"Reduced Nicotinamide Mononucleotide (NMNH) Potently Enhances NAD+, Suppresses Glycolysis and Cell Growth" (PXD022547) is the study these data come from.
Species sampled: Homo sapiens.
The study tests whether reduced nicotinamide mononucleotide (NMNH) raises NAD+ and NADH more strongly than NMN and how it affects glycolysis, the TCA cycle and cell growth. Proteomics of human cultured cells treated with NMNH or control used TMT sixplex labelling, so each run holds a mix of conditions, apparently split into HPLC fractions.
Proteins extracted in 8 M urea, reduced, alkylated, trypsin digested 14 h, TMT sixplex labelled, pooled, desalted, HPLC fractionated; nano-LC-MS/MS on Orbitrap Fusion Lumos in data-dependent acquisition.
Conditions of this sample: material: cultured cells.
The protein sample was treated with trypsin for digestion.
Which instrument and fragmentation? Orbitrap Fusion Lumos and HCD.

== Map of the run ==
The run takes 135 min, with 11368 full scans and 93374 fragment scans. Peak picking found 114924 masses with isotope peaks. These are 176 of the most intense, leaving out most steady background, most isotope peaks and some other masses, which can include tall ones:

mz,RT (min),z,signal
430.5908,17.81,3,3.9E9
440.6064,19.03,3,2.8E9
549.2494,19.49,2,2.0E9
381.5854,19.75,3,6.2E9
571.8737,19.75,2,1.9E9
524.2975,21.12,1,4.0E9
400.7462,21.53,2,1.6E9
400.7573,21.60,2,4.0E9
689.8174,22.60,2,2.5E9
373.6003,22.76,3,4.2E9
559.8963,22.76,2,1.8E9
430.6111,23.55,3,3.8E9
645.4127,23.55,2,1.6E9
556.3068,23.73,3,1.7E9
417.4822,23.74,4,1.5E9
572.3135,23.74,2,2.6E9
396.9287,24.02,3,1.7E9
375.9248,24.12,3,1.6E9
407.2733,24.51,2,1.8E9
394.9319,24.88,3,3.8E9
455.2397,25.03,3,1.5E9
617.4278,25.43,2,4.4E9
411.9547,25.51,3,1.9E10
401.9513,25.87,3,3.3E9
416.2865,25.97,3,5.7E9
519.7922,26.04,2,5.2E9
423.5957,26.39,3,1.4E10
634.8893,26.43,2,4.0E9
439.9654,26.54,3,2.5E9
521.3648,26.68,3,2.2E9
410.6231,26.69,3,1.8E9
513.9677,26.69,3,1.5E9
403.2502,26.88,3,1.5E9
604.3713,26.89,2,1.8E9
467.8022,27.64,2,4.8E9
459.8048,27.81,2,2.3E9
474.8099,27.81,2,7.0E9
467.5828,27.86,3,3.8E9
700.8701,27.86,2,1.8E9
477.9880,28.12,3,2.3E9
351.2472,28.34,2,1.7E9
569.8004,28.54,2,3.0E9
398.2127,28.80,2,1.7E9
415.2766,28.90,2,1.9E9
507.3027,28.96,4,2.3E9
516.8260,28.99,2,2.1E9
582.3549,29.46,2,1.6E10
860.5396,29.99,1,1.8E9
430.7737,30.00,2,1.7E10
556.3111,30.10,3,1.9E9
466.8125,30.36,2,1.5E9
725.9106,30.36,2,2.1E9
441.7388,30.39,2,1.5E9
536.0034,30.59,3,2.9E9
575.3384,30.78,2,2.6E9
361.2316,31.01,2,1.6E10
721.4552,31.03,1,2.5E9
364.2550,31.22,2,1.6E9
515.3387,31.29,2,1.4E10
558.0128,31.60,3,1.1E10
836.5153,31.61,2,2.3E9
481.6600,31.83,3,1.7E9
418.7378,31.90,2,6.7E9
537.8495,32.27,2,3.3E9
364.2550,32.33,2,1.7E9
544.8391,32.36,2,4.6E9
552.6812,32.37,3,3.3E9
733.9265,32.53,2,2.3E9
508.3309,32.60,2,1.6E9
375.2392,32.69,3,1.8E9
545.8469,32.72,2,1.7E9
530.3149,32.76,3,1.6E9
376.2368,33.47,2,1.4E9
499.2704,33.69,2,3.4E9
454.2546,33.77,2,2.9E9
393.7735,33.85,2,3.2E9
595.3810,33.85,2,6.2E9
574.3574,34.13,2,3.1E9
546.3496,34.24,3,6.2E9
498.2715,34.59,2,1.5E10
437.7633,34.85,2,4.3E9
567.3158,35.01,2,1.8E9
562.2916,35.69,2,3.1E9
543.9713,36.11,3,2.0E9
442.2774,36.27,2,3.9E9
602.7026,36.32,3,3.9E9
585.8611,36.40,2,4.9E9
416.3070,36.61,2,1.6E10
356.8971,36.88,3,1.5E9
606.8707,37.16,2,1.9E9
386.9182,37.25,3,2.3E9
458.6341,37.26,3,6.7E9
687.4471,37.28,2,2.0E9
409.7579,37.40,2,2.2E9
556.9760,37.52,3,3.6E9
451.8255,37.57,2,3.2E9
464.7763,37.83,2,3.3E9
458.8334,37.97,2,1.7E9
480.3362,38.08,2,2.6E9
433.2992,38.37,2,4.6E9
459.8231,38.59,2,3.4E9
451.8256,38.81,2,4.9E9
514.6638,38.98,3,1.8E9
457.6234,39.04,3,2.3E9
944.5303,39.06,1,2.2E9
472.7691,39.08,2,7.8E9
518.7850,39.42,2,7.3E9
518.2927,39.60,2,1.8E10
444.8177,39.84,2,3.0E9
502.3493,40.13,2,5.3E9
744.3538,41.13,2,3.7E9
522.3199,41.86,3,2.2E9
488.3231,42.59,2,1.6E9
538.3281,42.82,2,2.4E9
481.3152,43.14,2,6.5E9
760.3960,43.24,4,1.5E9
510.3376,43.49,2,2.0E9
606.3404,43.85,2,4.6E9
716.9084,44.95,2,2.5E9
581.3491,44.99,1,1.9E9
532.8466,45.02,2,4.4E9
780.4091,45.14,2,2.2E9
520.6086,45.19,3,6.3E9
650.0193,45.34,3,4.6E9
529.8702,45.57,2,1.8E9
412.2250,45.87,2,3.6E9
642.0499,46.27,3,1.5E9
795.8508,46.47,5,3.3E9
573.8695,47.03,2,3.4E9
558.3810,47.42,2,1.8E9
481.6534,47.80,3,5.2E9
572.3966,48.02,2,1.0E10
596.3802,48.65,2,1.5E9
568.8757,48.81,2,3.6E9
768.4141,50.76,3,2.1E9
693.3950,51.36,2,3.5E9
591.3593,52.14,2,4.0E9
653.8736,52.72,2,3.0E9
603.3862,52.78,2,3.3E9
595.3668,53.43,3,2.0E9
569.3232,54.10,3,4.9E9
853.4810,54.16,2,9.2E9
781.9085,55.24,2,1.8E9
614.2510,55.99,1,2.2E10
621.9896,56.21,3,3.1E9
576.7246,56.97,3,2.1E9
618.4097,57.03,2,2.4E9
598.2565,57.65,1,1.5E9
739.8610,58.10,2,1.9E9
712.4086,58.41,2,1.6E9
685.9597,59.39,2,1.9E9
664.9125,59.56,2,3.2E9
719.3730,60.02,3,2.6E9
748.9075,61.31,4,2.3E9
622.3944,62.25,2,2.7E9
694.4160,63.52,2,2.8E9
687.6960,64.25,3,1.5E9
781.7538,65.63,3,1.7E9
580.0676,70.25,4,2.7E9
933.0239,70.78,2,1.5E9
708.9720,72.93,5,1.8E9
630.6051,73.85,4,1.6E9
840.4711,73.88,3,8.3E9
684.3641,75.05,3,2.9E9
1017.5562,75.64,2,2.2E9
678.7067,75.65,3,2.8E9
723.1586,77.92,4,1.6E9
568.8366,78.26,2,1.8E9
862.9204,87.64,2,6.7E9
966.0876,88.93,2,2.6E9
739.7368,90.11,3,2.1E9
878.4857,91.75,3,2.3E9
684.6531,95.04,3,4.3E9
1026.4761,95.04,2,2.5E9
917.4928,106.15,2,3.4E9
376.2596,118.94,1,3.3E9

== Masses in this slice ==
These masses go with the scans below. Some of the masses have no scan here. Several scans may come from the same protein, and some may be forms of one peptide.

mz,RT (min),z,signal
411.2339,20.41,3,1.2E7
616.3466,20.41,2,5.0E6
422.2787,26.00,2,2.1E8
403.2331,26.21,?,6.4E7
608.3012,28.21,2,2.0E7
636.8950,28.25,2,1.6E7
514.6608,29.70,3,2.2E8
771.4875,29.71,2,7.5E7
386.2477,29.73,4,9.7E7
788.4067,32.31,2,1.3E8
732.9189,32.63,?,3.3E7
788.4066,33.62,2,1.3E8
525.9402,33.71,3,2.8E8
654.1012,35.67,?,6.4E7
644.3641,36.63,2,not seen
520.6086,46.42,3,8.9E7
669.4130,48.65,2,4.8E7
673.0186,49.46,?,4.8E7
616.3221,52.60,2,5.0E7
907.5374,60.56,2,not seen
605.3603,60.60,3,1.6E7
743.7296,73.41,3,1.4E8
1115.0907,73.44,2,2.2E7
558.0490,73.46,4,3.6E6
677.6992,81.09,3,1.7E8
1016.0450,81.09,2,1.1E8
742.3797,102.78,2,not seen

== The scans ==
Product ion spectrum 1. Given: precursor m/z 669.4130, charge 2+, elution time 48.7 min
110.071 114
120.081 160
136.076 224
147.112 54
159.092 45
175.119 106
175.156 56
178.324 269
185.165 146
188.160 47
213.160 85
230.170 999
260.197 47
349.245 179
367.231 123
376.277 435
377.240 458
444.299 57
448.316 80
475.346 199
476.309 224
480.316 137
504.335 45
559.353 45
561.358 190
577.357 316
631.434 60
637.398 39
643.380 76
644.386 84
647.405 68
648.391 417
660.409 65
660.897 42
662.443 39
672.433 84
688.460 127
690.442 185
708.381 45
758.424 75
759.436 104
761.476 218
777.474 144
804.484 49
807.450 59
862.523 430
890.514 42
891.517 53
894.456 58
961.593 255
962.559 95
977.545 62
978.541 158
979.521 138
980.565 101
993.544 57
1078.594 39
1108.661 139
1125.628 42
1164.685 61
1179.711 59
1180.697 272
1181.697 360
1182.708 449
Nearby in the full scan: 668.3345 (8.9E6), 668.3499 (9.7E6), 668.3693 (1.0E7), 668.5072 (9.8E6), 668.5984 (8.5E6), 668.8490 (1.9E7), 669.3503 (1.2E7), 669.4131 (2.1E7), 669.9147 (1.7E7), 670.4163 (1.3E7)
Possible identities:
#1 (+229.16)-FVTISGQK(+229.16) | very strong, 99%
Ions assigned: 230.17 -> cleaved tag; 377.24 -> b1; 376.28 -> y1; 862.52 -> y6; 648.39 -> y4; 577.36 -> b3; 961.59 -> y7; 476.31 -> b2; 761.48 -> y5; 561.36 -> y3; 690.44 -> b4; 349.25 -> a1; 120.08 -> Imm-F; 777.47 -> b5; 962.56 -> b7; 672.43 -> b4-H2O; 448.32 -> a2; 660.41 -> precursor-H2O²⁺; 504.34 -> y2; 660.90 -> precursor-NH3²⁺; 662.44 -> a4

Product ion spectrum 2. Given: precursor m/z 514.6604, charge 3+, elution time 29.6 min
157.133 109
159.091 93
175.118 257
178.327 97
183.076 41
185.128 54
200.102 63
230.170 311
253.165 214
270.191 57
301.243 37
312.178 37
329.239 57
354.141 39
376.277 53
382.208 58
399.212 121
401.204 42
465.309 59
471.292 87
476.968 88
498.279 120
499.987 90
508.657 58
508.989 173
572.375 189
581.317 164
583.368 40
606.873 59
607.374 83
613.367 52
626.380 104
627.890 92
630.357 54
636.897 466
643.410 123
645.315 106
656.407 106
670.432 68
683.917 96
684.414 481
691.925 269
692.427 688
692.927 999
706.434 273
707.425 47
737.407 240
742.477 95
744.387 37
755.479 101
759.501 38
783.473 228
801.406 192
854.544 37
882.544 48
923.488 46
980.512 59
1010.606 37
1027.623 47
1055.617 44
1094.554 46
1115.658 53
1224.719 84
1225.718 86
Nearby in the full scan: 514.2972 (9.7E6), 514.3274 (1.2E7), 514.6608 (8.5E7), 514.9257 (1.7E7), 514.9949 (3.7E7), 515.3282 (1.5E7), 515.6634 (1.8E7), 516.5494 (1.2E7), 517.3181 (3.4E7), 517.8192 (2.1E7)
Possible identities:
#1 IRELTAVVQK(+229.16)R | very strong, 99%
Ions assigned: 684.41 -> b6; 636.90 -> y9²⁺; 230.17 -> cleaved tag; 706.43 -> y10-NH3²⁺; 175.12 -> y1; 783.47 -> b7; 253.17 -> b2-NH3; 572.38 -> y8²⁺; 508.99 -> precursor-NH3³⁺; 643.41 -> y3-NH3; 656.41 -> a6; 755.48 -> a7; 742.48 -> y4-NH3; 627.89 -> y9-H2O²⁺; 476.97 -> y10³⁺; 465.31 -> y6²⁺; 508.66 -> precursor-H2O³⁺; 382.21 -> b3-NH3; 270.19 -> b2; 613.37 -> b5; 882.54 -> b8; 759.50 -> y4; 1010.61 -> b9; 854.54 -> a8

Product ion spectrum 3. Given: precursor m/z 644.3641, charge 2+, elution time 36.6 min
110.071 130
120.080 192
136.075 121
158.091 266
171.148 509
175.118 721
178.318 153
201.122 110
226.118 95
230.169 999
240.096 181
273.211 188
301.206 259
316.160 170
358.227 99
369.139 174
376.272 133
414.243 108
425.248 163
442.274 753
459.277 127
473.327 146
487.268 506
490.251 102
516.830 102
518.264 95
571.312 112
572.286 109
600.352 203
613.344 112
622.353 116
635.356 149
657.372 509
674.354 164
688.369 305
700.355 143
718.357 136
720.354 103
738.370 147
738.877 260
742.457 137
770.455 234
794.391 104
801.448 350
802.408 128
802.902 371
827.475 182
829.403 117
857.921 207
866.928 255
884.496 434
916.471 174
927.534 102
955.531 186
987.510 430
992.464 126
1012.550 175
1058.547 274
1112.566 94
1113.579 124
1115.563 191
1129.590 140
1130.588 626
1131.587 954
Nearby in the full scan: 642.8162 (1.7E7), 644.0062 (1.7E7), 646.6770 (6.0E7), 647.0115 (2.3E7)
Possible identities:
#1 (+229.16)-AGELGLGGAGTR | very strong, 99%
Ions assigned: 230.17 -> cleaved tag; 175.12 -> y1; 657.37 -> b5; 487.27 -> b3; 884.50 -> b8; 987.51 -> y11; 801.45 -> y9; 688.37 -> y8; 158.09 -> y1-NH3; 301.21 -> b1; 770.46 -> b6; 600.35 -> b4; 273.21 -> a1; 955.53 -> b9; 827.48 -> b7; 1012.55 -> b10; 316.16 -> y3-NH3; 635.36 -> precursor-H2O²⁺; 742.46 -> a6; 459.28 -> a3; 613.34 -> y7-H2O; 927.53 -> a9; 358.23 -> b2; 518.26 -> y6

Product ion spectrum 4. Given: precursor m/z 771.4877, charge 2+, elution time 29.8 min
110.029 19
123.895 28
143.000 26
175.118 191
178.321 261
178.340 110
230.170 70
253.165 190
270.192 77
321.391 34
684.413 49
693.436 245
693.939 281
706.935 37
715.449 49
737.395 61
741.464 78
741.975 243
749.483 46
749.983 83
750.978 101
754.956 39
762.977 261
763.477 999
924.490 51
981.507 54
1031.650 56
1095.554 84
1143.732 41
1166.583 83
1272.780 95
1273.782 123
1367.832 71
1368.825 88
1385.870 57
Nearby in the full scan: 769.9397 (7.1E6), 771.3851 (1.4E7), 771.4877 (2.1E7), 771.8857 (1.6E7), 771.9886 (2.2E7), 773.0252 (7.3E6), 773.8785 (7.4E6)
Same neutral mass as scan 2, in a different charge state and at about the same time. Recurring here: scan 2's b2, b6 and y1.
Possible identities:
#1 IRELTAVVQK(+229.16)R | moderate, 75%
Ions assigned: 762.98 -> precursor-NH3²⁺; 175.12 -> y1; 253.17 -> b2-NH3; 1273.78 -> y9 M+1; 1272.78 -> y9; 1368.83 -> b10 M+1; 270.19 -> b2; 1367.83 -> b10; 230.17 -> cleaved tag; 684.41 -> b6; 1143.73 -> y8

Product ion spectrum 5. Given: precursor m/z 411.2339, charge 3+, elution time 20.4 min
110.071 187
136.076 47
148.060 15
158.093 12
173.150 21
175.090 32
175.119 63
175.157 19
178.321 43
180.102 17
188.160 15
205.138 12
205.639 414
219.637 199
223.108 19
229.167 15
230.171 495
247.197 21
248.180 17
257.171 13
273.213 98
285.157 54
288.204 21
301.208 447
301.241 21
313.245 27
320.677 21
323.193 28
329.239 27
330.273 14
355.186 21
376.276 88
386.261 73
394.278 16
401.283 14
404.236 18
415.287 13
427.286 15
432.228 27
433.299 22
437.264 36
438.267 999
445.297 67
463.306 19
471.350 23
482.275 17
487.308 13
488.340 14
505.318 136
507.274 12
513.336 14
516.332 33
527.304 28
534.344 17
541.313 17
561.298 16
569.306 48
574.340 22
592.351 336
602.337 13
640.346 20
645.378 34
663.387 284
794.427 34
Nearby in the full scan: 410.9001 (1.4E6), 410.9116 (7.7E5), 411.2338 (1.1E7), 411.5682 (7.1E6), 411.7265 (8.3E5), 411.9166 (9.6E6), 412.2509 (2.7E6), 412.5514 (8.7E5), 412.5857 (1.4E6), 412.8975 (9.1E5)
Possible identities:
#1 (+229.16)-AHMASK(+229.16)E | very strong, 99%
Ions assigned: 438.27 -> b2; 230.17 -> cleaved tag; 301.21 -> b1; 592.35 -> y3; 663.39 -> y4; 219.64 -> b2²⁺; 110.07 -> Imm-H; 505.32 -> y2; 273.21 -> a1; 445.30 -> int(SK(+229.16)); 285.16 -> b3²⁺; 569.31 -> b3; 794.43 -> y5; 645.38 -> y4-H2O; 516.33 -> int(ASK(+229.16)); 323.19 -> y4-H2O²⁺; 574.34 -> y3-H2O; 355.19 -> b5-H2O²⁺; 320.68 -> b4²⁺; 640.35 -> b4; 541.31 -> a3; 148.06 -> y1; 427.29 -> int(SK(+229.16)-H2O); 487.31 -> y2-H2O

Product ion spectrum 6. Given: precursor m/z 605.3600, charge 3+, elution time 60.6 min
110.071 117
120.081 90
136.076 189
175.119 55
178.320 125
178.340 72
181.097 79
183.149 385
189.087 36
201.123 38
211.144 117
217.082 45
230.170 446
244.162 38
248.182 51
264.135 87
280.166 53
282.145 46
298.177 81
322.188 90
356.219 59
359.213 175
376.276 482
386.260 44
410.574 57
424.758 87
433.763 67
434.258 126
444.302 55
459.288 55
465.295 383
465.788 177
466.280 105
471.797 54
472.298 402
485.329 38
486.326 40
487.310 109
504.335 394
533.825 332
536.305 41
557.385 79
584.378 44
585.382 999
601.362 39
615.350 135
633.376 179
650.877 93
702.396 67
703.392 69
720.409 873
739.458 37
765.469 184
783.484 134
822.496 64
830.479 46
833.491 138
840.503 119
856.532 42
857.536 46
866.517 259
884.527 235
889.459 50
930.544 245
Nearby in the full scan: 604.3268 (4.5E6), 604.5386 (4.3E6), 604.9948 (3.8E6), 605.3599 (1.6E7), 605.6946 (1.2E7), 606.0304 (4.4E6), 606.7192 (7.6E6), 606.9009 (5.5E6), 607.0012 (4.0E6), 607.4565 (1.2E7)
Possible identities:
#1 (+229.16)-EILPTTPISEQK(+229.16) | very strong, 99%
Ions assigned: 585.38 -> b3; 720.41 -> y4; 376.28 -> y1; 230.17 -> cleaved tag; 472.30 -> b2; 504.34 -> y2; 183.15 -> int(LP-CO); 866.52 -> b6-H2O; 930.54 -> y6; 884.53 -> b6; 765.47 -> b5-H2O; 633.38 -> y3; 359.21 -> b1; 833.49 -> y5; 615.35 -> y9²⁺; 783.48 -> b5; 211.14 -> int(LP); 487.31 -> y2-NH3; 298.18 -> int(PIS); 557.39 -> a3; 702.40 -> y4-H2O; 444.30 -> a2; 280.17 -> int(PIS-H2O); 857.54 -> a6 M+1; 217.08 -> int(SE); 856.53 -> a6; 486.33 -> y2-H2O; 201.12 -> int(IS); 189.09 -> int(SE-CO)

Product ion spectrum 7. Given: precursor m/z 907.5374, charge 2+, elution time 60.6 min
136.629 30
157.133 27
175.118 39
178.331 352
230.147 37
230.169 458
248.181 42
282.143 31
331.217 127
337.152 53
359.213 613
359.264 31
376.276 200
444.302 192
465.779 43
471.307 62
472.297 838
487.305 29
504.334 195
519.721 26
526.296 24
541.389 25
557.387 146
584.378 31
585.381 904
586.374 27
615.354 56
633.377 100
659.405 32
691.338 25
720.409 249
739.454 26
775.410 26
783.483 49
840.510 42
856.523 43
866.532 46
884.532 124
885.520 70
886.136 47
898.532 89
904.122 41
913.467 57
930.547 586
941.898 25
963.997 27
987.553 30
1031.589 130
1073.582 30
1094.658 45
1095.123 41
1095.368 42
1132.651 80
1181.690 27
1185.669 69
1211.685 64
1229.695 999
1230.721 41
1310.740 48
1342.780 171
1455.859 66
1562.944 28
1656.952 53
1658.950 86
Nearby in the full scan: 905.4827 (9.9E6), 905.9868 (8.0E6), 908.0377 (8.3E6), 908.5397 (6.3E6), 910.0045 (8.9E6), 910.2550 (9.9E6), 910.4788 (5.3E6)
The same neutral mass as scan 6, at another charge and at about the same time. The peaks in common include scan 6's b5, b6, y1, y2, y3, y4, y6 and y9²⁺.
Possible identities:
#1 (+229.16)-EILPTTPISEQK(+229.16) | very strong, 99%
Ions assigned: 1229.70 -> y9; 585.38 -> b3; 472.30 -> b2; 359.21 -> b1; 930.55 -> y6; 230.17 -> cleaved tag; 720.41 -> y4; 376.28 -> y1; 504.33 -> y2; 444.30 -> a2; 1342.78 -> y10; 557.39 -> a3; 1031.59 -> y7; 331.22 -> a1; 884.53 -> b6; 633.38 -> y3; 898.53 -> precursor-H2O²⁺; 1132.65 -> y8; 1455.86 -> y11; 1211.69 -> y9-H2O; 615.35 -> y9²⁺; 783.48 -> b5; 1310.74 -> b10; 1094.66 -> b8; 465.78 -> y6²⁺; 487.31 -> y2-NH3; 1181.69 -> b9

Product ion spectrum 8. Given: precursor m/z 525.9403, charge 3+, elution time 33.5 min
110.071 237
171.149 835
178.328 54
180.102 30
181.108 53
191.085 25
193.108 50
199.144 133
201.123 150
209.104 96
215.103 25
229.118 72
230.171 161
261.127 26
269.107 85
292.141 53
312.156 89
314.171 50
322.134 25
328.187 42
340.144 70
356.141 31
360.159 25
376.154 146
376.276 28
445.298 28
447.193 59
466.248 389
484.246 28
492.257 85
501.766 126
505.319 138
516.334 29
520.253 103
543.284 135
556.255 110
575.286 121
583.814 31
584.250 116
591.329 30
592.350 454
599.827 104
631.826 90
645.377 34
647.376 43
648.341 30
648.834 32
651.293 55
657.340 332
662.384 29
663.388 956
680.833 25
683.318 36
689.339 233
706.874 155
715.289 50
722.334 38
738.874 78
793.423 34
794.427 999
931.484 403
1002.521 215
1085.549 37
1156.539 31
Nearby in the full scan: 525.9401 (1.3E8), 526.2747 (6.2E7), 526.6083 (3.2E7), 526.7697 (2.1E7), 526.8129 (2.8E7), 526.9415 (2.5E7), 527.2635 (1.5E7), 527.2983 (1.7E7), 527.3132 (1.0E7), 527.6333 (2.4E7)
Against scan 5, the neutral mass is about 344.12 Da heavier. The peaks in common include that scan's y2, y3, y4 and y5.
Possible identities:
#1 VVDLM(+15.99)AHMASK(+229.16)E | very strong, 99%
Ions assigned: 794.43 -> y5; 663.39 -> y4; 171.15 -> a2; 592.35 -> y3; 931.48 -> y6; 466.25 -> y6²⁺; 657.34 -> y10-CH4SO²⁺; 110.07 -> Imm-H; 689.34 -> y10²⁺; 1002.52 -> y7; 230.17 -> cleaved tag; 706.87 -> y11-CH4SO²⁺; 201.12 -> int(DL-CO); 376.15 -> int(DLM(+15.99)); 505.32 -> y2; 543.28 -> y8-CH4SO²⁺; 199.14 -> b2; 501.77 -> y7²⁺; 575.29 -> y8²⁺; 599.83 -> y9-CH4SO²⁺; 209.10 -> int(AH); 631.83 -> y9²⁺; 269.11 -> int(HM); 738.87 -> y11²⁺; 229.12 -> int(DL); 340.14 -> int(AHM); 447.19 -> int(DLM(+15.99)A); 181.11 -> int(AH-CO); 314.17 -> b3; 647.38 -> int(MASK(+229.16)); 328.19 -> int(VDL); 645.38 -> y4-H2O; 356.14 -> int(M(+15.99)AH); 516.33 -> int(ASK(+229.16)); 445.30 -> int(SK(+229.16)); 261.13 -> int(LM(+15.99)); 215.10 -> int(VD)

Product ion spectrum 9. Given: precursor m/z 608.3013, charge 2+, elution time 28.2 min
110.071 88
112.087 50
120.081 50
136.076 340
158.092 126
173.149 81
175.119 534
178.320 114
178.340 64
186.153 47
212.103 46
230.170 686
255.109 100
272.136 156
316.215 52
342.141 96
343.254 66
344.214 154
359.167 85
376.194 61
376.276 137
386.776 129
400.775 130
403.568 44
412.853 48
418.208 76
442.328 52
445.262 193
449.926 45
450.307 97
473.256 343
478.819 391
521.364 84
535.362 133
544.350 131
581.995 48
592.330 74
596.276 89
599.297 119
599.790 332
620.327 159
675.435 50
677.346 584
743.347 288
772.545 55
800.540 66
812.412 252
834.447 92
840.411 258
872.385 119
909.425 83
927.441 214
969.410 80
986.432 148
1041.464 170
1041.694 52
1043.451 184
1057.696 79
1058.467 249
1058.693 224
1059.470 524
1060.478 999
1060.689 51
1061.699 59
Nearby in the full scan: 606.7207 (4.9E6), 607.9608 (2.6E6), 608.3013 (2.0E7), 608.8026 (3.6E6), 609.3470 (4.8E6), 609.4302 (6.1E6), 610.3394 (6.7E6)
Possible identities:
#1 (+229.16)-NEFGYSNR | very strong, 99%
Ions assigned: 230.17 -> cleaved tag; 677.35 -> b4; 175.12 -> y1; 473.26 -> b2; 136.08 -> Imm-Y; 599.79 -> precursor-NH3²⁺; 743.35 -> y6; 840.41 -> b5; 812.41 -> a5; 927.44 -> b6; 445.26 -> a2; 620.33 -> b3; 272.14 -> y2-NH3; 344.21 -> b1; 158.09 -> y1-NH3; 872.39 -> y7; 599.30 -> precursor-H2O²⁺; 596.28 -> y5; 359.17 -> y3-NH3; 909.43 -> b6-H2O; 592.33 -> a3; 376.19 -> y3; 316.22 -> a1; 120.08 -> Imm-F; 112.09 -> Imm-R-NH3

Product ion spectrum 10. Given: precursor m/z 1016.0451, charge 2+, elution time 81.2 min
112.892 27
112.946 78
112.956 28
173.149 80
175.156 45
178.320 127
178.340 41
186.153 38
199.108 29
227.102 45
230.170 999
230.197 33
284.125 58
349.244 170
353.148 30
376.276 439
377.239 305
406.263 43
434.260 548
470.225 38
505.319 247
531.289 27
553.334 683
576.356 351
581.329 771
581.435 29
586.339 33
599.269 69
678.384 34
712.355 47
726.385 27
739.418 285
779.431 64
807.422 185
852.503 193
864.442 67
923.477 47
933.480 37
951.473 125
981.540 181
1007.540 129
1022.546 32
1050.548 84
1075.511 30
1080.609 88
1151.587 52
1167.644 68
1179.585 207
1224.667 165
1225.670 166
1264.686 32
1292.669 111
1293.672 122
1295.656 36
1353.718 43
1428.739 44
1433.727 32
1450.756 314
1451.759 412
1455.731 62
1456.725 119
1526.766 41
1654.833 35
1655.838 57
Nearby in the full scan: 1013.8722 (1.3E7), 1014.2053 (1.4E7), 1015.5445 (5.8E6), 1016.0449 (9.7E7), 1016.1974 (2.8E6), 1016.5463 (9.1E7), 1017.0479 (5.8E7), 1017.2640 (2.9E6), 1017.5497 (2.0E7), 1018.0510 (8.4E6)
Possible identities:
#1 (+229.16)-FGFPEGSVELYAEK(+229.16) | very strong, 99%
Ions assigned: 230.17 -> cleaved tag; 581.33 -> b3; 553.33 -> a3; 434.26 -> b2; 376.28 -> y1; 1451.76 -> y11 M+1; 576.36 -> y3; 1450.76 -> y11; 377.24 -> b1; 739.42 -> y4; 505.32 -> y2; 1179.59 -> b9; 852.50 -> y5; 807.42 -> b5; 981.54 -> y6; 349.24 -> a1; 1225.67 -> y9 M+1; 1224.67 -> y9; 1007.54 -> precursor-NH3²⁺; 951.47 -> b7; 1293.67 -> b10 M+1; 1292.67 -> b10; 1080.61 -> y7; 1050.55 -> b8; 599.27 -> int(PEGSVE); 1167.64 -> y8; 864.44 -> b6; 779.43 -> a5; 1455.73 -> b11; 284.13 -> int(PEG); 1655.84 -> y13 M+1; 1151.59 -> a9; 923.48 -> a7; 227.10 -> int(PE); 1353.72 -> y10; 406.26 -> a2; 1526.77 -> b12; 470.23 -> int(PEGSV); 1654.83 -> y13; 678.38 -> b4; 1433.73 -> y11-NH3; 1022.55 -> a8; 199.11 -> int(PE-CO)

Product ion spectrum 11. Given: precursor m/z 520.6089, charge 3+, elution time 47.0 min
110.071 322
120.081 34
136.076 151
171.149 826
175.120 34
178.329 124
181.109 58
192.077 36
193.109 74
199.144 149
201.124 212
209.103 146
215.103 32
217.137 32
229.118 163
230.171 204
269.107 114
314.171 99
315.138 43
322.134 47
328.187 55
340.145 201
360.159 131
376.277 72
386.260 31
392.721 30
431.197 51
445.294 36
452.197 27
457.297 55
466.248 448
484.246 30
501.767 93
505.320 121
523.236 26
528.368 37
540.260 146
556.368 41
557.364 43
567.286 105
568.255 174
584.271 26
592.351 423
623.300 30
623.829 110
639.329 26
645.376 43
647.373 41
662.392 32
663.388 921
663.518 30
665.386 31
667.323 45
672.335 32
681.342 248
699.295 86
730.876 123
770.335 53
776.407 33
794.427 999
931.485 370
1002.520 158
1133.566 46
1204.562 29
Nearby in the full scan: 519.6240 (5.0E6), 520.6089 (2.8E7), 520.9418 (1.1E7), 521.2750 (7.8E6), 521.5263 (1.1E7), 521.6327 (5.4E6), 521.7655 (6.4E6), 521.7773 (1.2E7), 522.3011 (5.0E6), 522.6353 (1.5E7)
Compared with scan 8, the neutral mass is about 15.99 Da lighter. Shared peaks include that scan's y2, y3, y4, y5, y6, y6²⁺, y7 and y7²⁺. Moved by the same mass, divided by the ion's charge: scan 8's y8²⁺ to 567.29, y9²⁺ to 623.83, y10²⁺ to 681.34, y11²⁺ to 730.88.
Possible identities:
#1 VVDLMAHMASK(+229.16)E | very strong, 99%
Ions assigned: 794.43 -> y5; 663.39 -> y4; 171.15 -> a2; 466.25 -> y6²⁺; 592.35 -> y3; 931.49 -> y6; 110.07 -> Imm-H; 681.34 -> y10²⁺; 201.12 -> int(DL-CO); 230.17 -> cleaved tag; 340.15 -> int(MAH); 229.12 -> int(DL); 1002.52 -> y7; 199.14 -> b2; 209.10 -> int(AH); 360.16 -> int(DLM); 730.88 -> y11²⁺; 505.32 -> y2; 269.11 -> int(HM); 623.83 -> y9²⁺; 567.29 -> y8²⁺; 314.17 -> b3; 501.77 -> y7²⁺; 181.11 -> int(AH-CO); 328.19 -> int(VDL); 431.20 -> int(DLMA); 1133.57 -> y8; 645.38 -> y4-H2O; 647.37 -> int(MASK(+229.16)); 445.29 -> int(SK(+229.16)); 672.34 -> y10-H2O²⁺; 215.10 -> int(VD)

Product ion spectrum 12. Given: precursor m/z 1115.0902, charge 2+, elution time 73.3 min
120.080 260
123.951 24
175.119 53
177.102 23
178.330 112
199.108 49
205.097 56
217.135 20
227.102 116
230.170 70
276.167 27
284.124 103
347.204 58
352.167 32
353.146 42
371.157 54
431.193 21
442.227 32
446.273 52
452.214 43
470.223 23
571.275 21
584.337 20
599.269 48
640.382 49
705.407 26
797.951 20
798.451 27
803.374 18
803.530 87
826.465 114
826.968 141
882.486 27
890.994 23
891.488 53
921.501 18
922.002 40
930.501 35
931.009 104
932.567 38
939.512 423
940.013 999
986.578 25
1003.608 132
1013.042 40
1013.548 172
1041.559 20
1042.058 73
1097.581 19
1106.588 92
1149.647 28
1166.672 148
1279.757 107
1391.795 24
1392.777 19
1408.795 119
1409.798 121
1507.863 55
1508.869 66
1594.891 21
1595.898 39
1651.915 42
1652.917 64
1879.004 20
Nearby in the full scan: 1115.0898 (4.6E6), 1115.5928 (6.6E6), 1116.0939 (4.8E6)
Possible identities:
#1 FGFPEGSVELYAEK(+229.16)VATR | very strong, 99%
Ions assigned: 939.51 -> y15²⁺; 120.08 -> Imm-F; 1166.67 -> y8; 826.97 -> y13²⁺ M+1; 1003.61 -> y7; 1409.80 -> y10 M+1; 1408.80 -> y10; 227.10 -> int(PE); 826.47 -> y13²⁺; 1279.76 -> y9; 931.01 -> y15-NH3²⁺; 284.12 -> int(PEG); 1106.59 -> precursor-NH3²⁺; 803.53 -> y5; 230.17 -> cleaved tag; 1508.87 -> y11 M+1; 1652.92 -> y13 M+1; 347.20 -> y3; 205.10 -> b2; 1507.86 -> y11; 371.16 -> int(PEGS); 175.12 -> y1; 446.27 -> y4; 640.38 -> y9²⁺; 199.11 -> int(PE-CO); 599.27 -> int(PEGSVE); 1651.92 -> y13; 1013.04 -> y16²⁺; 1595.90 -> y12 M+1; 932.57 -> y6; 930.50 -> y15-H2O²⁺; 352.17 -> b3; 1149.65 -> y8-NH3; 798.45 -> y12²⁺ M+1; 276.17 -> y2; 986.58 -> y7-NH3; 470.22 -> int(PEGSV); 177.10 -> a2; 890.99 -> y14²⁺; 1594.89 -> y12; 431.19 -> int(GFPE); 797.95 -> y12²⁺; 1041.56 -> y17²⁺; 803.37 -> b8-H2O

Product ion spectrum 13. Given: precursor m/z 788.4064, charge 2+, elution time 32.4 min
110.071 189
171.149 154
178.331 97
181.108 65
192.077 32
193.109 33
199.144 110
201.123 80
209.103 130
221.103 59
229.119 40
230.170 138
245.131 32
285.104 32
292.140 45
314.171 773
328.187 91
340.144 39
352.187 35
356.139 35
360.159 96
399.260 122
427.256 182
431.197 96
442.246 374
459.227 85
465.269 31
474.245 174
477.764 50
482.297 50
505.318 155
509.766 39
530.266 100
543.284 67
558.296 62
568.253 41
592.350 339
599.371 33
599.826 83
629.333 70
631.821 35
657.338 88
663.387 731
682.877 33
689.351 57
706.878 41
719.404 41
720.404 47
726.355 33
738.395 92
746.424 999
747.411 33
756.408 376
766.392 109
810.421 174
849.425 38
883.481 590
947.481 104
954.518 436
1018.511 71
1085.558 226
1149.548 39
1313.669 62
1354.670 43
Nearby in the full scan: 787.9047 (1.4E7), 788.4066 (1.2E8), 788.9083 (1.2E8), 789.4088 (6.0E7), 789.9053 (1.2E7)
The same neutral mass as scan 8, in a different charge state. A modification may sit on another residue here, which would move the fragments between the two sites. The peaks in common include that scan's b2, b3, y2, y3, y4 and y9²⁺.
Possible identities:
#1 VVDLMAHM(+15.99)ASK(+229.16)E | very strong, 99%
Ions assigned: 746.42 -> y5-CH4SO; 314.17 -> b3; 663.39 -> y4; 883.48 -> y6-CH4SO; 954.52 -> y7-CH4SO; 756.41 -> precursor-CH4SO²⁺; 442.25 -> y6-CH4SO²⁺; 592.35 -> y3; 1085.56 -> y8-CH4SO; 110.07 -> Imm-H; 427.26 -> b4; 810.42 -> y5; 474.25 -> y6²⁺; 505.32 -> y2; 171.15 -> a2; 230.17 -> cleaved tag; 399.26 -> a4; 199.14 -> b2; 766.39 -> b7; 947.48 -> y6; 360.16 -> int(DLM); 431.20 -> int(DLMA); 738.40 -> a7; 328.19 -> int(VDL); 459.23 -> int(VDLM); 599.83 -> y9-CH4SO²⁺; 1018.51 -> y7; 629.33 -> b6; 558.30 -> b5; 1313.67 -> y10-CH4SO; 477.76 -> y7-CH4SO²⁺; 509.77 -> y7²⁺; 340.14 -> int(MAH); 849.43 -> b8-CH4SO; 356.14 -> int(AHM(+15.99)); 631.82 -> y9²⁺

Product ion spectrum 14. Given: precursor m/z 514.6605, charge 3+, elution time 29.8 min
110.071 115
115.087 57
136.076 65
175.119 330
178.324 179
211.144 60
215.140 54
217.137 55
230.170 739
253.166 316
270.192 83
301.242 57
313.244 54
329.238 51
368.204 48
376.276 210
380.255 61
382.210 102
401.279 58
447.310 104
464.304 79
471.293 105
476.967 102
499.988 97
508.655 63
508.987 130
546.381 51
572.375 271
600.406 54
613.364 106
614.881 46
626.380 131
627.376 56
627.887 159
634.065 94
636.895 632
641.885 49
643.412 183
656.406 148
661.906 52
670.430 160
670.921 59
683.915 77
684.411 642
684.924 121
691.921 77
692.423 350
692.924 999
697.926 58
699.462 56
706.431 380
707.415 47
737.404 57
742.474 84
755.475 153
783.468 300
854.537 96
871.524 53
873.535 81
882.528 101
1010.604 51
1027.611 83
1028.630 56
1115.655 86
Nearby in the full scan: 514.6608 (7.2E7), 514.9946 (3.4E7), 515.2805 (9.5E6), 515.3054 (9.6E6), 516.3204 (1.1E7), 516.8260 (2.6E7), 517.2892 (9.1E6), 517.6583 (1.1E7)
The same precursor as scan 2 and at about the same time. The peaks in common include scan 2's b6, b7, b8, b9, y1, y8²⁺, y9²⁺ and y10³⁺.
Possible identities:
#1 IRELTAVVQK(+229.16)R | very strong, 99%
Ions assigned: 230.17 -> cleaved tag; 684.41 -> b6; 636.90 -> y9²⁺; 706.43 -> y10-NH3²⁺; 175.12 -> y1; 253.17 -> b2-NH3; 783.47 -> b7; 572.38 -> y8²⁺; 643.41 -> y3-NH3; 627.89 -> y9-H2O²⁺; 755.48 -> a7; 656.41 -> a6; 508.99 -> precursor-NH3³⁺; 613.36 -> b5; 382.21 -> b3-NH3; 476.97 -> y10³⁺; 882.53 -> b8; 742.47 -> y4-NH3; 270.19 -> b2; 508.66 -> precursor-H2O³⁺; 380.26 -> y4²⁺; 215.14 -> int(LT); 1010.60 -> b9

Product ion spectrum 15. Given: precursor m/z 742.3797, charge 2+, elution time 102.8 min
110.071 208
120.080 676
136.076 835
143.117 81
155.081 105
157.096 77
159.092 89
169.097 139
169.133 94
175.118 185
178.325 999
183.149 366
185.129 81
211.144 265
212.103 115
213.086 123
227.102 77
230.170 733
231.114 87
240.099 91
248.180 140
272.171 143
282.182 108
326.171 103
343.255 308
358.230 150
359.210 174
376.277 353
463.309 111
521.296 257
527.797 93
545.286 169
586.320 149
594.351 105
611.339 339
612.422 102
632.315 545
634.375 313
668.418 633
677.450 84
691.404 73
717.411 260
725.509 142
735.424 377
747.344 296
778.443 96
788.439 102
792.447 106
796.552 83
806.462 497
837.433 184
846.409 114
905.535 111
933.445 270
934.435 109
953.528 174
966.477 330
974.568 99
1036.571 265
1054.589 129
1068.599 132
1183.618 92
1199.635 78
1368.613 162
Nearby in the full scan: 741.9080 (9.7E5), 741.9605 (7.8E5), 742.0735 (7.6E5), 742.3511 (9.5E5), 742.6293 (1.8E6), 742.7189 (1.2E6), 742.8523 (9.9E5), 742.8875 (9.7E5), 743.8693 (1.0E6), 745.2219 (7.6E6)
Possible identities: no confident match

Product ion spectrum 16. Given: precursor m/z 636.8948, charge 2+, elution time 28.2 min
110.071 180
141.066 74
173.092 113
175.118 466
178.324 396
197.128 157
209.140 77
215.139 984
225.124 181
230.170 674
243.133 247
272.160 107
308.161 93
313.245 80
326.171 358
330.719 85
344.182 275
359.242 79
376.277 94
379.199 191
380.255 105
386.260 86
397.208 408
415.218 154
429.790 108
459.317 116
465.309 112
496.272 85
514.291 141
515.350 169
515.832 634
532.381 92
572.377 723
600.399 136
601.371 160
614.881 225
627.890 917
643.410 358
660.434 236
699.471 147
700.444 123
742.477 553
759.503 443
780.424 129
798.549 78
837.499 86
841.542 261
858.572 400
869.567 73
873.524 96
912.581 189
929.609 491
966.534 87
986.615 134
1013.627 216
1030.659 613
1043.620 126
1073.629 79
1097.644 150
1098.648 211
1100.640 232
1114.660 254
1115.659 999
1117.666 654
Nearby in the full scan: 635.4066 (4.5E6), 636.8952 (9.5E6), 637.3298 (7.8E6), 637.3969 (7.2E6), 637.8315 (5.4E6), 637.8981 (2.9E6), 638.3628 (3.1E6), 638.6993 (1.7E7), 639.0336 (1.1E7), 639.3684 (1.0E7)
Compared with scan 2, the neutral mass is about 269.18 Da lighter. The peaks in common include scan 2's y1, y4, y6²⁺ and y8²⁺. Shifted by that mass: that scan's b5 to 344.18 (b3 here), b6 to 415.22 (b4 here), b7 to 514.29 (b5 here).
Possible identities:
#1 ELTAVVQK(+229.16)R | very strong, 99%
Ions assigned: 215.14 -> a2; 627.89 -> precursor-H2O²⁺; 572.38 -> y8²⁺; 230.17 -> cleaved tag; 515.83 -> y7²⁺; 1030.66 -> y7; 742.48 -> y4-NH3; 929.61 -> y6; 175.12 -> y1; 759.50 -> y4; 397.21 -> b4-H2O; 858.57 -> y5; 326.17 -> b3-H2O; 643.41 -> y3-NH3; 344.18 -> b3; 841.54 -> y5-NH3; 243.13 -> b2; 660.43 -> y3; 1013.63 -> y7-NH3; 912.58 -> y6-NH3; 225.12 -> b2-H2O; 515.35 -> y2-NH3; 415.22 -> b4; 514.29 -> b5; 173.09 -> int(TA); 465.31 -> y6²⁺; 429.79 -> y5²⁺; 272.16 -> int(TAV); 380.26 -> y4²⁺; 532.38 -> y2; 496.27 -> b5-H2O

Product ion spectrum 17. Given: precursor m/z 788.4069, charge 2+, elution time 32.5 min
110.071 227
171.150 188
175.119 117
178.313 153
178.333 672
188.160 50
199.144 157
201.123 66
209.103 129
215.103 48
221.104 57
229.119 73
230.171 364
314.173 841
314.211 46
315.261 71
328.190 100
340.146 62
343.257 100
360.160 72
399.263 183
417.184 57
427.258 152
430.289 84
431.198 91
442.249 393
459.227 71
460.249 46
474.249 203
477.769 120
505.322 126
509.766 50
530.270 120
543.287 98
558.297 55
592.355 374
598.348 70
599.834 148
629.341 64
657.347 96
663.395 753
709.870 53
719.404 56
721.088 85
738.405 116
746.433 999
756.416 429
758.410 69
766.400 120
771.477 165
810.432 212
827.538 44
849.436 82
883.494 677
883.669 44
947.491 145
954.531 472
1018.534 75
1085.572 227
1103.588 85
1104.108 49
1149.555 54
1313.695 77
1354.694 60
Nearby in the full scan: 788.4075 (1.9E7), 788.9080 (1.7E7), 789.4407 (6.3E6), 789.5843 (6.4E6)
Same neutral mass as scan 8, in a different charge state. A modification may sit on another residue here, which would move the fragments between the two sites. Recurring here: that scan's b2, b3, y2, y3 and y4.
Possible identities:
#1 VVDLMAHM(+15.99)ASK(+229.16)E | very strong, 99%
Ions assigned: 746.43 -> y5-CH4SO; 314.17 -> b3; 663.40 -> y4; 883.49 -> y6-CH4SO; 954.53 -> y7-CH4SO; 756.42 -> precursor-CH4SO²⁺; 442.25 -> y6-CH4SO²⁺; 592.36 -> y3; 230.17 -> cleaved tag; 1085.57 -> y8-CH4SO; 110.07 -> Imm-H; 810.43 -> y5; 474.25 -> y6²⁺; 171.15 -> a2; 399.26 -> a4; 199.14 -> b2; 427.26 -> b4; 947.49 -> y6; 505.32 -> y2; 766.40 -> b7; 477.77 -> y7-CH4SO²⁺; 738.41 -> a7; 328.19 -> int(VDL); 431.20 -> int(DLMA); 849.44 -> b8-CH4SO; 1018.53 -> y7; 360.16 -> int(DLM); 629.34 -> b6; 340.15 -> int(MAH); 558.30 -> b5; 1149.56 -> y8; 509.77 -> y7²⁺

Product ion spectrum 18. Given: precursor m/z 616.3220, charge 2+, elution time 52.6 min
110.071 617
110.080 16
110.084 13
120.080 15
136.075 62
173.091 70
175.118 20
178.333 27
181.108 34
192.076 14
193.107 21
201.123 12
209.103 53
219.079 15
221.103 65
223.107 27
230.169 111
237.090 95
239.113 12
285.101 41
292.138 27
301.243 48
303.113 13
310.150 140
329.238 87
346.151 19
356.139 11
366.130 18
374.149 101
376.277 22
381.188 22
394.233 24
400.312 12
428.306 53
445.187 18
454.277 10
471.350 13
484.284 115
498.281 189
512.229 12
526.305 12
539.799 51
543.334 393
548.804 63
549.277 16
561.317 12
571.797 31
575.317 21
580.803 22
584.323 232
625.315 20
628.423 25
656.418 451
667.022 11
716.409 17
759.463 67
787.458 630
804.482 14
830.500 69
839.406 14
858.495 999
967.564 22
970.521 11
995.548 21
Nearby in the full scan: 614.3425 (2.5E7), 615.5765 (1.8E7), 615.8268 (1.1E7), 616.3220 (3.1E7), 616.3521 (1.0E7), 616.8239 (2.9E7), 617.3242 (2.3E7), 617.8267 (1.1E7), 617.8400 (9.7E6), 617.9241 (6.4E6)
Possible identities:
#1 (+229.16)-VVDLMAHM(+15.99)A | very strong, 99%
Ions assigned: 858.50 -> b6; 787.46 -> b5; 110.07 -> Imm-H; 656.42 -> b4; 543.33 -> b3; 584.32 -> precursor-CH4SO²⁺; 498.28 -> b7²⁺; 310.15 -> y3-CH4SO; 230.17 -> cleaved tag; 374.15 -> y3; 237.09 -> y2; 329.24 -> b1; 173.09 -> y2-CH4SO; 830.50 -> a6; 759.46 -> a5; 428.31 -> b2; 209.10 -> int(AH); 301.24 -> a1; 285.10 -> int(HM(+15.99)); 181.11 -> int(AH-CO); 571.80 -> b8²⁺; 628.42 -> a4; 381.19 -> y4-CH4SO; 967.56 -> a7; 995.55 -> b7; 625.32 -> y6-CH4SO; 445.19 -> y4; 219.08 -> y2-H2O; 839.41 -> y8-CH4SO; 512.23 -> y5-CH4SO; 400.31 -> a2; 356.14 -> y3-H2O

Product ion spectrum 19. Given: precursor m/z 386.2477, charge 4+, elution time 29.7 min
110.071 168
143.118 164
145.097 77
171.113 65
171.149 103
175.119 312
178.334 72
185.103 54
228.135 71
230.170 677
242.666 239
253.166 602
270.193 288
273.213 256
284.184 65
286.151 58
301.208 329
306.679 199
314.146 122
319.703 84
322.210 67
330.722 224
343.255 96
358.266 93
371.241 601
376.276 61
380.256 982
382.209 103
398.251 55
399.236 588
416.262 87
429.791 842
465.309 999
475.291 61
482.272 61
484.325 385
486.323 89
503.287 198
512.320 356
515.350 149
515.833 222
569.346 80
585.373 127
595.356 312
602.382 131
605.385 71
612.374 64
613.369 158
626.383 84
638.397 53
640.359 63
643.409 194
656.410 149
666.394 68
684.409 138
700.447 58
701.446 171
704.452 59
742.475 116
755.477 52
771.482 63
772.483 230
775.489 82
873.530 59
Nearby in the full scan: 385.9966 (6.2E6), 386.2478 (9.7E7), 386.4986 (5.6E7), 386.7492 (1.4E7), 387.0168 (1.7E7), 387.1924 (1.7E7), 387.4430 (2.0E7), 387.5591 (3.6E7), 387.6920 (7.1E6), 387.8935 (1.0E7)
The same neutral mass as scan 14, at another charge and at about the same time. Shared peaks include that scan's b2, b5, b6, y1 and y4²⁺.
Possible identities:
#1 IRELTAVVQK(+229.16)R | very strong, 99%
Ions assigned: 465.31 -> y6²⁺; 380.26 -> y4²⁺; 429.79 -> y5²⁺; 230.17 -> cleaved tag; 253.17 -> b2-NH3; 371.24 -> a3; 399.24 -> b3; 484.33 -> a4; 512.32 -> b4; 175.12 -> y1; 595.36 -> b5-H2O; 270.19 -> b2; 330.72 -> y3²⁺; 515.83 -> y7²⁺; 643.41 -> y3-NH3; 143.12 -> int(AV-CO); 613.37 -> b5; 515.35 -> y2-NH3; 656.41 -> a6; 684.41 -> b6; 585.37 -> a5; 742.48 -> y4-NH3; 382.21 -> b3-NH3; 486.32 -> int(QK(+229.16)); 228.14 -> int(VQ); 666.39 -> b6-H2O; 322.21 -> y3-NH3²⁺; 171.11 -> int(AV); 286.15 -> int(RE)

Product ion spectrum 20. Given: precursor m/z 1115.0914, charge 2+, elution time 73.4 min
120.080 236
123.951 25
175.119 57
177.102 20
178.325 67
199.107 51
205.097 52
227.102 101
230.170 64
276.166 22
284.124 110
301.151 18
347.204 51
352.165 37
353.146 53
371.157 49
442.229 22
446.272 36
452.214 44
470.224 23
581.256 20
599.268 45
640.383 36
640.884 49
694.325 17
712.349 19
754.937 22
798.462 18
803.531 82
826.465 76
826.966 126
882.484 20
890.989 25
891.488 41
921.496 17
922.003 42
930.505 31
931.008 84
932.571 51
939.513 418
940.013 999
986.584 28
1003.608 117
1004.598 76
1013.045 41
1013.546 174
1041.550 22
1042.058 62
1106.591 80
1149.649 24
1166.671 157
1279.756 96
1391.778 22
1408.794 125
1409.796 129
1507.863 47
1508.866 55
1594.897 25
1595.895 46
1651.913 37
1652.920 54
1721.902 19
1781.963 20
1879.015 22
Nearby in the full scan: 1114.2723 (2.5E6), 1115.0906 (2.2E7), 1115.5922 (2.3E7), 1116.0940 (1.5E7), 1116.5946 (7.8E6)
The same precursor as scan 12 and at about the same time. Recurring here: that scan's y11, y12, y13, y13²⁺, y14²⁺, y15²⁺, y16²⁺ and y17²⁺.
Possible identities:
#1 FGFPEGSVELYAEK(+229.16)VATR | very strong, 99%
Ions assigned: 939.51 -> y15²⁺; 120.08 -> Imm-F; 1166.67 -> y8; 1409.80 -> y10 M+1; 826.97 -> y13²⁺ M+1; 1408.79 -> y10; 1003.61 -> y7; 284.12 -> int(PEG); 227.10 -> int(PE); 1279.76 -> y9; 931.01 -> y15-NH3²⁺; 803.53 -> y5; 826.47 -> y13²⁺; 230.17 -> cleaved tag; 175.12 -> y1; 1508.87 -> y11 M+1; 1652.92 -> y13 M+1; 205.10 -> b2; 347.20 -> y3; 932.57 -> y6; 199.11 -> int(PE-CO); 371.16 -> int(PEGS); 640.88 -> y9²⁺ M+1; 1507.86 -> y11; 1595.90 -> y12 M+1; 599.27 -> int(PEGSVE); 1013.05 -> y16²⁺; 891.49 -> y14²⁺ M+1; 352.17 -> b3; 1651.91 -> y13; 640.38 -> y9²⁺; 446.27 -> y4; 930.51 -> y15-H2O²⁺; 986.58 -> y7-NH3; 1594.90 -> y12; 890.99 -> y14²⁺; 1149.65 -> y8-NH3; 470.22 -> int(PEGSV); 1391.78 -> y10-NH3; 276.17 -> y2; 1041.55 -> y17²⁺; 177.10 -> a2

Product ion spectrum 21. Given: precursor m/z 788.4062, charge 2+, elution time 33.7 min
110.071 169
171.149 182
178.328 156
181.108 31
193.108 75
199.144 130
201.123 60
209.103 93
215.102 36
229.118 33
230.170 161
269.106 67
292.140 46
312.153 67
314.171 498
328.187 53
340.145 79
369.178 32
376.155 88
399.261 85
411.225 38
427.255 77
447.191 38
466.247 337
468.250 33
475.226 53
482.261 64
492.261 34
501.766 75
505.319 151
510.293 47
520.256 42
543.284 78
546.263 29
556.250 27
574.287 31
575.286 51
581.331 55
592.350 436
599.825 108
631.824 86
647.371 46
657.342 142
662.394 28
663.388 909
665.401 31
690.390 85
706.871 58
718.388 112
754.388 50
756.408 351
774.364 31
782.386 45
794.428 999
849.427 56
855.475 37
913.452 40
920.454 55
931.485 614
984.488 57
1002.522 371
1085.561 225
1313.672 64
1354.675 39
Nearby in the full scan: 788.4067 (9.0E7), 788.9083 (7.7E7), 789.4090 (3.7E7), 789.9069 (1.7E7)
The same precursor as scan 13. A modification may sit on another residue here, which would move the fragments between the two sites. The peaks in common include that scan's b2, b3, b4, y2, y3, y4 and y9²⁺.
Possible identities:
#1 VVDLM(+15.99)AHMASK(+229.16)E | very strong, 99%
Ions assigned: 794.43 -> y5; 663.39 -> y4; 931.49 -> y6; 314.17 -> b3; 592.35 -> y3; 1002.52 -> y7; 756.41 -> precursor-CH4SO²⁺; 466.25 -> y6²⁺; 1085.56 -> y8-CH4SO; 171.15 -> a2; 110.07 -> Imm-H; 230.17 -> cleaved tag; 505.32 -> y2; 199.14 -> b2; 718.39 -> b7-CH4SO; 599.83 -> y9-CH4SO²⁺; 209.10 -> int(AH); 376.16 -> int(DLM(+15.99)); 631.82 -> y9²⁺; 399.26 -> a4; 340.15 -> int(AHM); 543.28 -> y8-CH4SO²⁺; 427.26 -> b4; 501.77 -> y7²⁺; 269.11 -> int(HM); 1313.67 -> y10-CH4SO; 201.12 -> int(DL-CO); 849.43 -> b8-CH4SO; 581.33 -> b6-CH4SO; 328.19 -> int(VDL); 575.29 -> y8²⁺; 754.39 -> a7; 510.29 -> b5-CH4SO; 647.37 -> int(MASK(+229.16)); 782.39 -> b7; 447.19 -> int(DLM(+15.99)A); 215.10 -> int(VD); 229.12 -> int(DL); 574.29 -> b5; 181.11 -> int(AH-CO)

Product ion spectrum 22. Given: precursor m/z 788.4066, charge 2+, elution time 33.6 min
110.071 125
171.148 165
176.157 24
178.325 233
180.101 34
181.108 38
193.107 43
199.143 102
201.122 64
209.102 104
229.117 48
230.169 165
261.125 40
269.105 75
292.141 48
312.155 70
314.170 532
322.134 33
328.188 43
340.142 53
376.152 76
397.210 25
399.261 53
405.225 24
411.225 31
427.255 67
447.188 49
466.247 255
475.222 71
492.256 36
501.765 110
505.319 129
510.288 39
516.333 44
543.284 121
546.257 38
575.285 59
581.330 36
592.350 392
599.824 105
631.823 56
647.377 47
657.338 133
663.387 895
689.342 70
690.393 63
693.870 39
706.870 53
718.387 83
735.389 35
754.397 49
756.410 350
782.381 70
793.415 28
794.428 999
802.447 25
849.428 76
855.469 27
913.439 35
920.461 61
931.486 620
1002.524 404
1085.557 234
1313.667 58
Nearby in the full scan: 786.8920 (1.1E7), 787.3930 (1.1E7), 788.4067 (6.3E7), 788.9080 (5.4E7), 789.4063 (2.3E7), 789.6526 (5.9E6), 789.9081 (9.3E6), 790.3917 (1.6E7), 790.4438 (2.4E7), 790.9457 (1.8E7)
Same precursor as scan 13. A modification may sit on another residue here, which would move the fragments between the two sites. Shared peaks include that scan's b2, b3, b4, y2, y3, y4 and y9²⁺.
Possible identities:
#1 VVDLM(+15.99)AHMASK(+229.16)E | very strong, 99%
Ions assigned: 794.43 -> y5; 663.39 -> y4; 931.49 -> y6; 314.17 -> b3; 1002.52 -> y7; 592.35 -> y3; 756.41 -> precursor-CH4SO²⁺; 466.25 -> y6²⁺; 1085.56 -> y8-CH4SO; 230.17 -> cleaved tag; 171.15 -> a2; 657.34 -> y10-CH4SO²⁺; 505.32 -> y2; 110.07 -> Imm-H; 543.28 -> y8-CH4SO²⁺; 501.77 -> y7²⁺; 599.82 -> y9-CH4SO²⁺; 209.10 -> int(AH); 199.14 -> b2; 718.39 -> b7-CH4SO; 376.15 -> int(DLM(+15.99)); 849.43 -> b8-CH4SO; 269.11 -> int(HM); 475.22 -> int(VDLM(+15.99)); 782.38 -> b7; 689.34 -> y10²⁺; 427.26 -> b4; 201.12 -> int(DL-CO); 920.46 -> b9-CH4SO; 575.29 -> y8²⁺; 1313.67 -> y10-CH4SO; 631.82 -> y9²⁺; 340.14 -> int(AHM); 399.26 -> a4; 447.19 -> int(DLM(+15.99)A); 229.12 -> int(DL); 647.38 -> int(MASK(+229.16)); 516.33 -> int(ASK(+229.16)); 328.19 -> int(VDL); 261.13 -> int(LM(+15.99)); 510.29 -> b5-CH4SO; 181.11 -> int(AH-CO); 581.33 -> b6-CH4SO

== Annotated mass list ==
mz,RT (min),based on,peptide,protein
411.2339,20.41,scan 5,(+229.16)-AHMASK(+229.16)E,GAPDH
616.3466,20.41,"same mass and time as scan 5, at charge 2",(+229.16)-AHMASK(+229.16)E,GAPDH
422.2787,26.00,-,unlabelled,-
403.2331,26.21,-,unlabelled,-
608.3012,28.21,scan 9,(+229.16)-NEFGYSNR,GAPDH
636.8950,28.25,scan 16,ELTAVVQK(+229.16)R,RPS3
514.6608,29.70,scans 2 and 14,IRELTAVVQK(+229.16)R,RPS3
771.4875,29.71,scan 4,IRELTAVVQK(+229.16)R (uncertain),"RPS3, if the peptide is right"
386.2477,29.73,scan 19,IRELTAVVQK(+229.16)R,RPS3
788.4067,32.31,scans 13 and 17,VVDLMAHM(+15.99)ASK(+229.16)E,GAPDH
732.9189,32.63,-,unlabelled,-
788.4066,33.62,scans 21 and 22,VVDLM(+15.99)AHMASK(+229.16)E,GAPDH
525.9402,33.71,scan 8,VVDLM(+15.99)AHMASK(+229.16)E,GAPDH
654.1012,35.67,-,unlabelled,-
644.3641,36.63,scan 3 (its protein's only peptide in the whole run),(+229.16)-AGELGLGGAGTR,AMMECR1 (rests on one peptide)
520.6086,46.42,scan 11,VVDLMAHMASK(+229.16)E,GAPDH
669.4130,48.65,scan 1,(+229.16)-FVTISGQK(+229.16),MACF1
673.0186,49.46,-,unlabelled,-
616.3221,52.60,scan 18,(+229.16)-VVDLMAHM(+15.99)A,GAPDH
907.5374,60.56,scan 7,(+229.16)-EILPTTPISEQK(+229.16),RPS3
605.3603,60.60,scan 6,(+229.16)-EILPTTPISEQK(+229.16),RPS3
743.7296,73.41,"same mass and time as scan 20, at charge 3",FGFPEGSVELYAEK(+229.16)VATR,RPS3
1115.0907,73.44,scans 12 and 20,FGFPEGSVELYAEK(+229.16)VATR,RPS3
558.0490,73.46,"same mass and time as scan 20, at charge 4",FGFPEGSVELYAEK(+229.16)VATR,RPS3
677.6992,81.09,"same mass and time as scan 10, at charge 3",(+229.16)-FGFPEGSVELYAEK(+229.16),RPS3
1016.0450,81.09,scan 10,(+229.16)-FGFPEGSVELYAEK(+229.16),RPS3
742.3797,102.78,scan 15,unlabelled,-

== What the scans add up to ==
- Scans 2, 6, 7, 10, 12, 14, 16, 19 and 20: 5 peptides of Small ribosomal subunit protein uS3 (RPS3, P23396). These scans cover residues 66-94 and 216-227 of its 243 residues. Scan 4 may belong here too.
- Scans 5, 8, 9, 11, 13, 17, 18, 21 and 22: 4 peptides of Glyceraldehyde-3-phosphate dehydrogenase (GAPDH, P04406). These scans cover residues 316-335 of its 335 residues.